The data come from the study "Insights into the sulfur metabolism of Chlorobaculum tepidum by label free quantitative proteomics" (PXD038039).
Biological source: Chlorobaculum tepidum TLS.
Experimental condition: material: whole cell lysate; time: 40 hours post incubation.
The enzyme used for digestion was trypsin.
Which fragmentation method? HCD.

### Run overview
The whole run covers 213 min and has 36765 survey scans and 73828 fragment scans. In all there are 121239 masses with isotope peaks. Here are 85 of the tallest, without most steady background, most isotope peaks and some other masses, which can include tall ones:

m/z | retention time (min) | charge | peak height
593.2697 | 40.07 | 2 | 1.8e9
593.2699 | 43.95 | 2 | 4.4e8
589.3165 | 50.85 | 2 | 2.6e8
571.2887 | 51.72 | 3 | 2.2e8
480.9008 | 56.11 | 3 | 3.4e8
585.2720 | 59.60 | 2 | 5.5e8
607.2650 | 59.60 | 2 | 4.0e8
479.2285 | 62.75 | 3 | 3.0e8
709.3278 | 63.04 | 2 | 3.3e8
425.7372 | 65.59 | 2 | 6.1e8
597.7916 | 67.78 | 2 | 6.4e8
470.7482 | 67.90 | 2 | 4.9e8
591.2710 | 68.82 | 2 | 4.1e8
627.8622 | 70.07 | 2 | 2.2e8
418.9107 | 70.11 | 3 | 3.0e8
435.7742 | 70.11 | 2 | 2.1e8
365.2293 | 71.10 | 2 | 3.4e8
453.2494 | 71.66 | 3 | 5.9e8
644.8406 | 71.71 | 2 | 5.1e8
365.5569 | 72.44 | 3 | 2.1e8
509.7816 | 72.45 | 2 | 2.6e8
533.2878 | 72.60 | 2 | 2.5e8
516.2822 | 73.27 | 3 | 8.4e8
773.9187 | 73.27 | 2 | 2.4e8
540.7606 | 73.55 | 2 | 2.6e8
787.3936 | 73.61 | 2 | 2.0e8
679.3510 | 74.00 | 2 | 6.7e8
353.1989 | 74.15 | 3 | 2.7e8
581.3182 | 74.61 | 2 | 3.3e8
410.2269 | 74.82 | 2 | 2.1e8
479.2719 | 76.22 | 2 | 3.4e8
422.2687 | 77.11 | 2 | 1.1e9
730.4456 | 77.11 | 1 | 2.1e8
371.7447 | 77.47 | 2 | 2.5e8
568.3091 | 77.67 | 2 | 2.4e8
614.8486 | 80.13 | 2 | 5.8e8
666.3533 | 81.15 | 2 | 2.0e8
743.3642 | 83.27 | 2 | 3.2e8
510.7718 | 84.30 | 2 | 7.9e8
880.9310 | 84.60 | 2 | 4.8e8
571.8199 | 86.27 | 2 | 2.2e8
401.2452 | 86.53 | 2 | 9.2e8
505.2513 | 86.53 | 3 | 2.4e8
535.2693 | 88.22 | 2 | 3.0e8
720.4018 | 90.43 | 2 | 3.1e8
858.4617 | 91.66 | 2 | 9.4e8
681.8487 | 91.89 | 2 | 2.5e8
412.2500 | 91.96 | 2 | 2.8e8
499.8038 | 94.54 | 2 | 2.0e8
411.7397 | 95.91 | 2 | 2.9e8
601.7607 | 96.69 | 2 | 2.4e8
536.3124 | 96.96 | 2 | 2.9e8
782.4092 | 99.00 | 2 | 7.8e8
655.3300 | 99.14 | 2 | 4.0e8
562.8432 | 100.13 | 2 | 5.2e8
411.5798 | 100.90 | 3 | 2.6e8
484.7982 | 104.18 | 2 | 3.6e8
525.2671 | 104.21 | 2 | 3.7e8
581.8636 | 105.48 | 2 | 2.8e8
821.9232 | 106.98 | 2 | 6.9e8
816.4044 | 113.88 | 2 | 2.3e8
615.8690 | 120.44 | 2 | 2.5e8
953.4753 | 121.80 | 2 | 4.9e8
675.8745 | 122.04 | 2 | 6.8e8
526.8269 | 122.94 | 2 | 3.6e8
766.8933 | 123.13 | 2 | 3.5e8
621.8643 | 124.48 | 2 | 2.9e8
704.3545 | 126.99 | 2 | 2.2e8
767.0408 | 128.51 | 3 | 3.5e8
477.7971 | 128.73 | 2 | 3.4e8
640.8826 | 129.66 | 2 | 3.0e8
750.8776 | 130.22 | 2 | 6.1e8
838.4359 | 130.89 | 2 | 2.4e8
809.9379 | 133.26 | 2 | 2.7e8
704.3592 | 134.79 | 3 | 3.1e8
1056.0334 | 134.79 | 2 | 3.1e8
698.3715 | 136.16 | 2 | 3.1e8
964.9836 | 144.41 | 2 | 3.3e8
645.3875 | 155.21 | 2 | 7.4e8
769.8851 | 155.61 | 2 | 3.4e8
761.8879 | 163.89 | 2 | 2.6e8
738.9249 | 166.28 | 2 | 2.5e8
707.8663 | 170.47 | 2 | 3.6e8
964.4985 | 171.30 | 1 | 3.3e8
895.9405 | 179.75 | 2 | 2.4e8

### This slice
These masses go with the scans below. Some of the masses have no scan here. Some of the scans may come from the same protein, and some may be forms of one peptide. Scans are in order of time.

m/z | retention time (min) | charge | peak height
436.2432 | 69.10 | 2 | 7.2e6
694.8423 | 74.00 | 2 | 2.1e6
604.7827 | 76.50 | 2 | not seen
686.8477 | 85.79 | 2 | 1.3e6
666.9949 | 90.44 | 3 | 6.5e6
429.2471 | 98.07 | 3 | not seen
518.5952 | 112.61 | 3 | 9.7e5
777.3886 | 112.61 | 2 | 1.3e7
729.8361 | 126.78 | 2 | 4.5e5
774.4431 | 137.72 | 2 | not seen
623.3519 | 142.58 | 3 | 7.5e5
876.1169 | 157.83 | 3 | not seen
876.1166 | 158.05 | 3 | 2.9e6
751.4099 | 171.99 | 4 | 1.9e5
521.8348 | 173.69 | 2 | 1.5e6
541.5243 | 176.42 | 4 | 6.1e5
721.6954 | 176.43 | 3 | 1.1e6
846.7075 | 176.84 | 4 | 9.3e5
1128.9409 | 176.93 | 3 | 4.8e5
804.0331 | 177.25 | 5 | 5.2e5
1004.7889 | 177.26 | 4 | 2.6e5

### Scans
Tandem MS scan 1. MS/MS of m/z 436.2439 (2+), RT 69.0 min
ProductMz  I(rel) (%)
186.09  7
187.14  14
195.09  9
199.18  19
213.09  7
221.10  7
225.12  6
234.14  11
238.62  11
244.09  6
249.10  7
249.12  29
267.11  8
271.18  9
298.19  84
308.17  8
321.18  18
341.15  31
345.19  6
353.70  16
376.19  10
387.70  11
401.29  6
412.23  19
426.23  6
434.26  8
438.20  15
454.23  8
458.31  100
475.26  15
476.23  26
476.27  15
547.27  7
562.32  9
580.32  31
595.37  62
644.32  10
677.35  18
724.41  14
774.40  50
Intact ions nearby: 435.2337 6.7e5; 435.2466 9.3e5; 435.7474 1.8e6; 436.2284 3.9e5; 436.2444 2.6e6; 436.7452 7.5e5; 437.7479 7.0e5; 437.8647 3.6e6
Labelled peaks:
- 195.09: HG internal
- 249.10: EH-H2O internal
- 249.12: a2
- 267.11: EH internal
- 271.18: y2-NH3
- 298.19: y5++
- 308.17: HGL internal
- 353.70: y6-H2O++
- 401.29: y3
- 458.31: y4
- 595.37: y5
- 724.41: y6
Leading candidate: FEHGLIR
ID confidence: 99%
From: Amidophosphoribosyltransferase (purF, Q8KFL3)

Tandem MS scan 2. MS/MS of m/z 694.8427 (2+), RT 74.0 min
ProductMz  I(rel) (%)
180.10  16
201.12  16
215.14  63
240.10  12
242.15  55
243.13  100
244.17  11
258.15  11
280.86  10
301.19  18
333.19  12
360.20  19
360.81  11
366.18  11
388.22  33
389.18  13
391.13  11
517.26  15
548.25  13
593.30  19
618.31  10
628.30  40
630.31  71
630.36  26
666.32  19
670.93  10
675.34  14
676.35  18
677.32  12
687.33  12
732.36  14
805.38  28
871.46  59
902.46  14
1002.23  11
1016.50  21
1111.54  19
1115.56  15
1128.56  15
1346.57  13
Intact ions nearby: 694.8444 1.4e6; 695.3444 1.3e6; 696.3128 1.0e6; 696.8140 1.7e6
Labelled peaks:
- 360.20: y4
- 389.18: b3
- 675.34: y7
- 871.46: y9
- 1111.54: y11-NH3
- 1128.56: y11
Leading candidate: IM[+15.9949]QEPVSIDGAGR
ID confidence: 90%
From: tRNA pseudouridine synthase A (truA, Q8KDR7)

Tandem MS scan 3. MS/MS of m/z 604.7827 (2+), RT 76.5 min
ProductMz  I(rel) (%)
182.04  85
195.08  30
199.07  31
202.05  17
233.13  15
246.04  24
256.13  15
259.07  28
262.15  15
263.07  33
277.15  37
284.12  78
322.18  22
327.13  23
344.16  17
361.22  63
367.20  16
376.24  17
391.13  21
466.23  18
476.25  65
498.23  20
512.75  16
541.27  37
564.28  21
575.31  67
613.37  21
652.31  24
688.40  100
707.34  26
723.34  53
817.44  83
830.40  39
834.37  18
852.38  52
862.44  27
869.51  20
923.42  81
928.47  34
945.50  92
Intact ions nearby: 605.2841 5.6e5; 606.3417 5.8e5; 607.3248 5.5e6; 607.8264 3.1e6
Labelled peaks:
- 652.31: y5
- 723.34: y6
- 834.37: y7-H2O
- 852.38: y7
- 923.42: y8
Leading candidate: DGIAEASENFR
ID confidence: 90%
From: ABC transporter, ATP-binding protein CydD (cydD, Q8KBG6)
Another precursor seems to contribute: DM[+15.9949]QELVDSVR, charge 2, m/z 604.28; its peaks: b2 263.07, y3 361.22, b3 391.13, y4 476.25, y5 575.31, y6 688.40, y7 817.44, y8 945.50

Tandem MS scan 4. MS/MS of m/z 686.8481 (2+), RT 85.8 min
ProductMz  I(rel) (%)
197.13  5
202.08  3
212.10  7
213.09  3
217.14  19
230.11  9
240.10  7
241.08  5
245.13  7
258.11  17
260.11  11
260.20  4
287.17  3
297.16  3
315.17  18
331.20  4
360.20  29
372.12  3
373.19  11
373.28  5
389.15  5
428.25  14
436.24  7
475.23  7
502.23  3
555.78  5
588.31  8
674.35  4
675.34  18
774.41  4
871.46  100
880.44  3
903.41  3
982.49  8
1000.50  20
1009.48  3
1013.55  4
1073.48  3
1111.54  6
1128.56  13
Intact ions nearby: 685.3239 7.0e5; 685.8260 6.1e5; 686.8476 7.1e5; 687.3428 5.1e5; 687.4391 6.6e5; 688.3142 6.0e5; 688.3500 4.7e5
Against scan 2, the neutral mass is about 15.99 Da lighter. The peaks in common include that scan's y4, y7, y9 and y11. Moved by the same mass: scan 2's b3 to 373.19.
Labelled peaks:
- 197.13: PV internal
- 217.14: a2
- 230.11: QE-CO internal
- 240.10: QE-H2O internal
- 245.13: b2
- 258.11: QE internal
- 260.11: MQ internal
- 360.20: y4
- 373.19: b3
- 389.15: MQE internal
- 436.24: y9++
- 475.23: y5
- 502.23: b4
- 555.78: y11-H2O++
- 588.31: y6
- 675.34: y7
- 774.41: y8
- 871.46: y9
- 982.49: y10-H2O
- 1000.50: y10
- 1111.54: y11-NH3
- 1128.56: y11
Leading candidate: IMQEPVSIDGAGR
ID confidence: 99%
From: tRNA pseudouridine synthase A (truA, Q8KDR7)

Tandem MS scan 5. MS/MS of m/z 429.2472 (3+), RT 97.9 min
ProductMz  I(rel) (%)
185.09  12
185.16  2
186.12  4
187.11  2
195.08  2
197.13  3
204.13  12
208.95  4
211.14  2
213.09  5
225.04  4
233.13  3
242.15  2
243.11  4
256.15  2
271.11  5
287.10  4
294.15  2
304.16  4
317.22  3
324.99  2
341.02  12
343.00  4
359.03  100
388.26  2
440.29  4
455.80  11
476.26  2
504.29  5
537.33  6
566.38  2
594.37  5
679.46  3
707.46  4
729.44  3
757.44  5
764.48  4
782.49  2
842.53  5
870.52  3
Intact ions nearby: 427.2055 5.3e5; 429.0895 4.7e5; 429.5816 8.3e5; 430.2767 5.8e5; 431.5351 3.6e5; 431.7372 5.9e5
Labelled peaks:
- 185.09: a2
- 186.12: y2-H2O
- 187.11: y2-NH3
- 195.08: b2-H2O
- 204.13: y2
- 213.09: b2
- 242.15: ALG internal
- 317.22: y3
- 388.26: y4
- 455.80: y9++
- 476.26: YGVR internal
- 537.33: y10++
Leading candidate: DPYGVRPLALGK
ID confidence: 90%
From: Amidophosphoribosyltransferase (purF, Q8KFL3)

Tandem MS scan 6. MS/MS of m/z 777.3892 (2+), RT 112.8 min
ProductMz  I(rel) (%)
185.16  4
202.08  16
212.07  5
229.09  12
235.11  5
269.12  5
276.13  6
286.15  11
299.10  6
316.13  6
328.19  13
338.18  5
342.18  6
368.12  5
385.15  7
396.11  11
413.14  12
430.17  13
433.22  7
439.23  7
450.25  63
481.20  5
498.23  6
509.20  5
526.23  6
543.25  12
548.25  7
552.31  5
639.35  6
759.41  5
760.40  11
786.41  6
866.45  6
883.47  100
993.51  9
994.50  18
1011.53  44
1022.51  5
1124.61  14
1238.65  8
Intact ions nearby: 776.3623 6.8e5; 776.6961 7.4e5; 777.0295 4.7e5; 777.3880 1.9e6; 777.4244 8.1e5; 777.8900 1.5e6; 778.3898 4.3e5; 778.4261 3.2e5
Labelled peaks:
- 202.08: b2
- 229.09: NN internal
- 235.11: FS internal
- 299.10: b3-NH3
- 316.13: b3
- 338.18: y2
- 342.18: NNI internal
- 413.14: b4-NH3
- 430.17: b4
- 439.23: y3
- 526.23: b5-NH3
- 543.25: b5
- 552.31: y4
- 639.35: y5
- 786.41: y6
- 866.45: y7-NH3
- 883.47: y7
- 993.51: y8-H2O
- 994.50: y8-NH3
- 1011.53: y8
- 1124.61: y9
- 1238.65: y10
Leading candidate: SNNNIQPFSLTYR
ID confidence: 99%
From: Amidophosphoribosyltransferase (purF, Q8KFL3)

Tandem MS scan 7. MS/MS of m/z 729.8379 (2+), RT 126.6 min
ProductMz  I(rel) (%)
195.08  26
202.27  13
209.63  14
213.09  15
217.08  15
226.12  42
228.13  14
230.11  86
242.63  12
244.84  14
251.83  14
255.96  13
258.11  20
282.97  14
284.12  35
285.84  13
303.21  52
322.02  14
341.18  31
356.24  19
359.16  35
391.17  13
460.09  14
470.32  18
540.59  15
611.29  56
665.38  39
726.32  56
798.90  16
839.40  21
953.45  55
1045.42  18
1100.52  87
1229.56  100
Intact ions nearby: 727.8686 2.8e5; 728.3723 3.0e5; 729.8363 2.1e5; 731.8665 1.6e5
Labelled peaks:
- 213.09: b2-NH3
- 228.13: NL internal
- 230.11: b2
- 258.11: QE internal
- 359.16: b3
- 611.29: y4
- 726.32: y5
- 839.40: y6
- 953.45: y7
- 1100.52: y8
- 1229.56: y9
Leading candidate: TQEFNLDSWYR
ID confidence: 99%
From: ABC transporter, ATP-binding protein CydD (cydD, Q8KBG6)

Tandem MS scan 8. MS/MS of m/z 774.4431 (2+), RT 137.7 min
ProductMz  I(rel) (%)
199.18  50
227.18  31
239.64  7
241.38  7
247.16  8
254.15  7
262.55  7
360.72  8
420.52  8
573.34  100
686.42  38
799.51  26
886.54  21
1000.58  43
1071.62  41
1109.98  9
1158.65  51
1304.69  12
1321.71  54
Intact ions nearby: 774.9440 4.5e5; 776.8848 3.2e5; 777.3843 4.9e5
Labelled peaks:
- 199.18: a2
- 227.18: b2
- 573.34: y5
- 686.42: y6
- 799.51: y7
- 886.54: y8
- 1000.58: y9
- 1071.62: y10
- 1158.65: y11
- 1304.69: y12-NH3
- 1321.71: y12
Leading candidate: LIYSANSLLPSTIR
ID confidence: 99%
From: tRNA pseudouridine synthase A (truA, Q8KDR7)

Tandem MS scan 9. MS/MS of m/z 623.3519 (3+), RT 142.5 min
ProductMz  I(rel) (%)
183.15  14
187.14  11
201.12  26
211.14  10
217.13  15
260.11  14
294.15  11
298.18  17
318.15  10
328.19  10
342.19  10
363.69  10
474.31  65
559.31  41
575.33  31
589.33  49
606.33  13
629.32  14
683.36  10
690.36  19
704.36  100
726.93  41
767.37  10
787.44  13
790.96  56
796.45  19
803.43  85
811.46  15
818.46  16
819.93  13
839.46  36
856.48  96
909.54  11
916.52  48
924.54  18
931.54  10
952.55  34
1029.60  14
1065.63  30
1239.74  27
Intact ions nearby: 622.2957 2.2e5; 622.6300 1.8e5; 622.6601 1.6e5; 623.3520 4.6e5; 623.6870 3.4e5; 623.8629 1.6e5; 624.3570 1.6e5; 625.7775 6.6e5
Labelled peaks:
- 183.15: PI-CO internal
- 201.12: SI internal
- 211.14: PI internal
- 260.11: MQ internal
- 328.19: LVD internal
- 363.69: b7++
- 474.31: y4
- 589.33: y5
- 629.32: b6
- 704.36: y6
- 726.93: y13++
- 790.96: y14++
- 803.43: y7
- 811.46: a8
- 839.46: b8
- 856.48: y15++
- 916.52: y8
- 924.54: a9
- 952.55: b9
- 1029.60: y9
- 1065.63: b10
- 1239.74: y11
Leading candidate: GVMQGRPIILVDDSIVR
ID confidence: 99%
From: Amidophosphoribosyltransferase (purF, Q8KFL3)

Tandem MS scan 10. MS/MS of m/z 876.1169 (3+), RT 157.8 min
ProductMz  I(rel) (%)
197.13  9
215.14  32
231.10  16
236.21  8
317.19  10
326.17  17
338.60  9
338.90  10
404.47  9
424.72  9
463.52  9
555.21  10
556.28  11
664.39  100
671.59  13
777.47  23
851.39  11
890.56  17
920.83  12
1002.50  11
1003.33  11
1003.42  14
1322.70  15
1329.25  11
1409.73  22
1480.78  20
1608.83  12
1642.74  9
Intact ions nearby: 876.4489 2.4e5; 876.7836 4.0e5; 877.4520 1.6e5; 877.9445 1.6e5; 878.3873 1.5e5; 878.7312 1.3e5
Labelled peaks:
- 215.14: a2
- 231.10: TE internal
- 317.19: y3
- 326.17: b3-H2O
- 664.39: y6
- 777.47: y7
- 890.56: y8
- 1322.70: y12
- 1409.73: y13
- 1480.78: y14
- 1608.83: y15
Leading candidate: ELTEEGVIFQASSDTEIIPHLAAR
ID confidence: 90%
From: Amidophosphoribosyltransferase (purF, Q8KFL3)

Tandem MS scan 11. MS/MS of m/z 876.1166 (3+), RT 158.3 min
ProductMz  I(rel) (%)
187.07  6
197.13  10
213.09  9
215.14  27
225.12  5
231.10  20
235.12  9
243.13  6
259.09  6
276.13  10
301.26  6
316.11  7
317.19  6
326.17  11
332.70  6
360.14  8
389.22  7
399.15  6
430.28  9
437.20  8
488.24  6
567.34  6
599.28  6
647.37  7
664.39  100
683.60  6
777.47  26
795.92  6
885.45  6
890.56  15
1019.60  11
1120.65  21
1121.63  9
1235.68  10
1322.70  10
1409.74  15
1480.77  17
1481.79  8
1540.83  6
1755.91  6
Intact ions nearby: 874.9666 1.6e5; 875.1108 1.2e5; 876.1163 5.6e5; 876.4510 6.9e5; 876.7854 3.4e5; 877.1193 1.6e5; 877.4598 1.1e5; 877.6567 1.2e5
Same precursor as scan 10. Shared peaks include that scan's y3, y6, y7, y8, y12, y13 and y14.
Labelled peaks:
- 187.07: EG internal
- 213.09: TE-H2O internal
- 215.14: a2
- 225.12: b2-H2O
- 231.10: TE internal
- 235.12: PH internal
- 243.13: b2
- 259.09: EE internal
- 276.13: FQ internal
- 316.11: EEG internal
- 317.19: y3
- 326.17: b3-H2O
- 332.70: y6++
- 360.14: TEE internal
- 389.22: IFQ internal
- 430.28: y4
- 567.34: y5
- 647.37: y6-NH3
- 664.39: y6
- 777.47: y7
- 795.92: y15-H2O++
- 890.56: y8
- 1019.60: y9
- 1120.65: y10
- 1235.68: y11
- 1322.70: y12
- 1409.74: y13
- 1480.77: y14
- 1755.91: y16
Leading candidate: ELTEEGVIFQASSDTEIIPHLAAR
ID confidence: 99%
From: Amidophosphoribosyltransferase (purF, Q8KFL3)

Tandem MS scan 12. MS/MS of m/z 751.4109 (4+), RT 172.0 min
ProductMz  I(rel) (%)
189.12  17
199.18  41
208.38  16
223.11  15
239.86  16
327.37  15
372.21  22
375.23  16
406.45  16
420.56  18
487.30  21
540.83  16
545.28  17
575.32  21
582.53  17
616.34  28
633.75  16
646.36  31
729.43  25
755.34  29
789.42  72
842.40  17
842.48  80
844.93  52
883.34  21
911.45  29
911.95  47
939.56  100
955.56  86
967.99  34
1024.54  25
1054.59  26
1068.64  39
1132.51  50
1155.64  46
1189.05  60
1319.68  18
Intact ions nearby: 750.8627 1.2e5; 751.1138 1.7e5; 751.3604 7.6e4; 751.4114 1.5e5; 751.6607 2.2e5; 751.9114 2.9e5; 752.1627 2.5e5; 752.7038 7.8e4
Labelled peaks:
- 372.21: b7++
- 487.30: y4
- 575.32: b5
- 616.34: y5
- 646.36: b6
- 729.43: y6
- 789.42: y14++
- 842.48: b8
- 844.93: y15-H2O++
- 911.45: y16++
- 911.95: y16++ 13C
- 939.56: y8
- 955.56: b9
- 967.99: y17++
- 1024.54: y18++
- 1054.59: y9
- 1068.64: b10
- 1155.64: y10
Leading candidate: AFLKDAPVLLLDEPTSHTDPILEAQLR
ID confidence: 99%
From: ABC transporter, ATP-binding protein CydD (cydD, Q8KBG6)

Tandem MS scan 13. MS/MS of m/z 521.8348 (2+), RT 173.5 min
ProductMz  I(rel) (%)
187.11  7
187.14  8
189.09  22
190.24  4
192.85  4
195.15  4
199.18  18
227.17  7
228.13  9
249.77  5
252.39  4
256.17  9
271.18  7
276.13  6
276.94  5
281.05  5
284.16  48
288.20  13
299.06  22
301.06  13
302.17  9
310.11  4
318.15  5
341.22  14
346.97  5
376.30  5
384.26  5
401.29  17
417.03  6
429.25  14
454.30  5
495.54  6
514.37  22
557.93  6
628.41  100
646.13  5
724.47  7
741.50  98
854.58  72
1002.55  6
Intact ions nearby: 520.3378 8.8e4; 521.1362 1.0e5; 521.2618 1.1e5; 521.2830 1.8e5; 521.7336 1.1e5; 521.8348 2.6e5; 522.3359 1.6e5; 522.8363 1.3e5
Labelled peaks:
- 189.09: b2
- 199.18: LL-CO internal
- 227.17: LL internal
- 228.13: LN internal
- 271.18: y2-NH3
- 284.16: b3-H2O
- 288.20: y2
- 302.17: b3
- 341.22: LLN internal
- 384.26: y3-NH3
- 401.29: y3
- 454.30: LLNL internal
- 514.37: y4
- 628.41: y5
- 724.47: y6-NH3
- 741.50: y6
- 854.58: y7
Leading candidate: STLLNLLLR
ID confidence: 99%
From: ABC transporter, ATP-binding protein CydD (cydD, Q8KBG6)

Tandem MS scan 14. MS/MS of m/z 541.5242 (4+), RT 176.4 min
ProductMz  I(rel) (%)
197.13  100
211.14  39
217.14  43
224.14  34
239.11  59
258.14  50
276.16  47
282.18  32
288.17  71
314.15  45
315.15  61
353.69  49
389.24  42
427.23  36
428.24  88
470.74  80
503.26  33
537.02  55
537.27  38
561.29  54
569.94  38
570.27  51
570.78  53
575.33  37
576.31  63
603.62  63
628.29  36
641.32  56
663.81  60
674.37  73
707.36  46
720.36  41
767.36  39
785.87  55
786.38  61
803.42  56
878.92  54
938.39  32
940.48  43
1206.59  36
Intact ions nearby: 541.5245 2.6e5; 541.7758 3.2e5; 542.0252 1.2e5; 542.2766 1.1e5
Labelled peaks:
- 224.14: b2-H2O
- 239.11: TH internal
- 258.14: y2-H2O
- 276.16: y2
- 288.17: b5-H2O++
- 353.69: b6-H2O++
- 389.24: y3
- 470.74: y8++
- 503.26: b9-H2O++
- 537.02: p-H2O++++
- 537.27: p-NH3++++
- 561.29: y5
- 569.94: y15+++
- 570.27: y15+++ 13C
- 570.78: y10++
- 575.33: b5-H2O
- 576.31: b5-NH3
- 603.62: y16+++
- 628.29: y11++
- 641.32: y17+++
- 663.81: y12++
- 674.37: y6
- 707.36: b6-NH3
- 720.36: y13++
- 785.87: y14++
- 786.38: y14++ 13C
- 803.42: y7
- 878.92: b16-H2O++
- 940.48: y8
- 1206.59: b11-NH3
Leading candidate: QLLTHMLADAEHELGDIEK
ID confidence: 99%
From: Amidophosphoribosyltransferase (purF, Q8KFL3)

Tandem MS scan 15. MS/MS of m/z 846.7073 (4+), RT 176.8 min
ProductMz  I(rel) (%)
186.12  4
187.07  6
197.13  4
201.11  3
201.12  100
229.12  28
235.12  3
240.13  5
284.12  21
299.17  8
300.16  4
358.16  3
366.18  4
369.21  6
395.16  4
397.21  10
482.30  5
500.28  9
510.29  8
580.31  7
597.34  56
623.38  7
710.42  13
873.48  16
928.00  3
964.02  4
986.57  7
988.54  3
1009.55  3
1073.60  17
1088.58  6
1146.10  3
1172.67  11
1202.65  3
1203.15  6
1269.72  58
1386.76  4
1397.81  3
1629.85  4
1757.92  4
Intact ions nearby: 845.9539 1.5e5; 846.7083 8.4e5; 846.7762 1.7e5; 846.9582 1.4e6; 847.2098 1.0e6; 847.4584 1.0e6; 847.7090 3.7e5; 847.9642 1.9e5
Labelled peaks:
- 187.07: GE internal
- 197.13: PV internal
- 201.12: a2
- 229.12: b2
- 284.12: EPG internal
- 299.17: y5++
- 300.16: GEI internal
- 358.16: b3
- 366.18: IDH internal
- 397.21: IEPG internal
- 500.28: y4
- 510.29: PGEIL internal
- 580.31: y5-NH3
- 597.34: y5
- 623.38: PGEILL internal
- 710.42: y6
- 873.48: y7
- 928.00: y16++
- 986.57: y8
- 1009.55: y27+++
- 1073.60: y9
- 1088.58: y19++
- 1146.10: y20++
- 1172.67: y10
- 1202.65: y21++
- 1203.15: y21++ 13C
- 1269.72: y11
- 1397.81: y12
Leading candidate: DIEPGEILLIDHLAVDNEKPVSLYLPPVER
ID confidence: 99%
From: Amidophosphoribosyltransferase (purF, Q8KFL3)

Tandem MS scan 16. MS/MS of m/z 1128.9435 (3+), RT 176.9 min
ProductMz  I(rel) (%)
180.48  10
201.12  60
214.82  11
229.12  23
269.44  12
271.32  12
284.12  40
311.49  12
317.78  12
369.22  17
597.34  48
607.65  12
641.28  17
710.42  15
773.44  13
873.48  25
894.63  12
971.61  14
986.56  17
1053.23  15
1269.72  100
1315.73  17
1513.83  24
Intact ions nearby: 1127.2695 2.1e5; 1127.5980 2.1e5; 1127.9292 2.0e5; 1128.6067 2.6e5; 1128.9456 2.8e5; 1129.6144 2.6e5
Labelled peaks:
- 201.12: a2
- 229.12: b2
- 284.12: EPG internal
- 597.34: y5
- 641.28: b6
- 710.42: y6
- 873.48: y7
- 986.56: y8
- 1269.72: y11
- 1315.73: y23++
- 1513.83: y27++
Leading candidate: DIEPGEILLIDHLAVDNEKPVSLYLPPVER isolated at M+1
ID confidence: 90%
From: Amidophosphoribosyltransferase (purF, Q8KFL3)

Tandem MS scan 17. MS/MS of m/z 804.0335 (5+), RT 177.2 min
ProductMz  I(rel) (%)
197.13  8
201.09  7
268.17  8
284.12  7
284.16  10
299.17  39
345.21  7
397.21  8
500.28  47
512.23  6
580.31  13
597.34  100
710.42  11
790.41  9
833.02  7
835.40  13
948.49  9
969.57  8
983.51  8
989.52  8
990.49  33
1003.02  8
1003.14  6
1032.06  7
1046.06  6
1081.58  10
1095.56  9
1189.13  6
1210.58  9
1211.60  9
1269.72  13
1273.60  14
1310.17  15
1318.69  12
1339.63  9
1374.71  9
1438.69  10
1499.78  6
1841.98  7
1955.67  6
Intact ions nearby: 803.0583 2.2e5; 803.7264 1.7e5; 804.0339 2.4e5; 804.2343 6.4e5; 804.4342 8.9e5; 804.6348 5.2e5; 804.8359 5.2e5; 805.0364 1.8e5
Relative to scan 15, the neutral mass is about 632.33 Da heavier. Shared peaks include that scan's y4, y5, y5++, y6 and y11. Shifted by that mass: that scan's b3 to 990.49 (b8 here).
Labelled peaks:
- 197.13: PV internal
- 201.09: b2
- 284.12: EPG internal
- 284.16: PVS internal
- 299.17: y5++
- 397.21: IEPG internal
- 500.28: y4
- 580.31: y5-NH3
- 597.34: y5
- 710.42: y6
- 989.52: b17++
- 990.49: b8
- 1046.06: b18++
- 1081.58: b19++
- 1269.72: y11
- 1273.60: b11
- 1310.17: b23++
- 1499.78: b13
Leading candidate: AEYIRDIEPGEILLIDHLAVDNEKPVSLYLPPVER
ID confidence: 90%
From: Amidophosphoribosyltransferase (purF, Q8KFL3)

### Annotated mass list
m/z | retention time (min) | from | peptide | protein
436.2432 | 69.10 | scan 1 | FEHGLIR | purF
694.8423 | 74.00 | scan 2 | IM[+15.9949]QEPVSIDGAGR | truA
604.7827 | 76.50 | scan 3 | DGIAEASENFR | cydD
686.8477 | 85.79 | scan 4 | IMQEPVSIDGAGR | truA
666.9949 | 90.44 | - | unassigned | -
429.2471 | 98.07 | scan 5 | DPYGVRPLALGK | purF
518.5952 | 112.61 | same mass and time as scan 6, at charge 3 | SNNNIQPFSLTYR | purF
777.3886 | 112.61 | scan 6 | SNNNIQPFSLTYR | purF
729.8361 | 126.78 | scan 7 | TQEFNLDSWYR | cydD
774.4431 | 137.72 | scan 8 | LIYSANSLLPSTIR | truA
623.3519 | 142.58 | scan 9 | GVMQGRPIILVDDSIVR | purF
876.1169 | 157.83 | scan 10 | ELTEEGVIFQASSDTEIIPHLAAR | purF
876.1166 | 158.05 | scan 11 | ELTEEGVIFQASSDTEIIPHLAAR | purF
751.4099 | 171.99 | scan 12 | AFLKDAPVLLLDEPTSHTDPILEAQLR | cydD
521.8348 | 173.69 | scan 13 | STLLNLLLR | cydD
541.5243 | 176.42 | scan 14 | QLLTHMLADAEHELGDIEK | purF
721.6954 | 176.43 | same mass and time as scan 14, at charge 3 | QLLTHMLADAEHELGDIEK | purF
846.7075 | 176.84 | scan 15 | DIEPGEILLIDHLAVDNEKPVSLYLPPVER | purF
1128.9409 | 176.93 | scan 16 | DIEPGEILLIDHLAVDNEKPVSLYLPPVER isolated at M+1 | purF
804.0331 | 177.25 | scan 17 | AEYIRDIEPGEILLIDHLAVDNEKPVSLYLPPVER | purF
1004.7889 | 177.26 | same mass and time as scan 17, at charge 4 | AEYIRDIEPGEILLIDHLAVDNEKPVSLYLPPVER | purF

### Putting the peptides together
- Scans 1, 5, 6, 9, 10, 11, 14, 15, 16 and 17: 8 peptides of Amidophosphoribosyltransferase (purF, Q8KFL3). These scans cover residues 89-101, 122-145, 181-192, 217-251, 329-335, 364-380 and 423-441 of its 497 residues.
- Scans 2, 4 and 8: 2 peptides of tRNA pseudouridine synthase A (truA, Q8KDR7). These scans cover residues 43-55 and 80-93 of its 247 residues.
- Scans 3, 7, 12 and 13: 4 peptides of ABC transporter, ATP-binding protein CydD (cydD, Q8KBG6). These scans cover residues 220-230, 379-387, 403-413 and 489-515 of its 580 residues.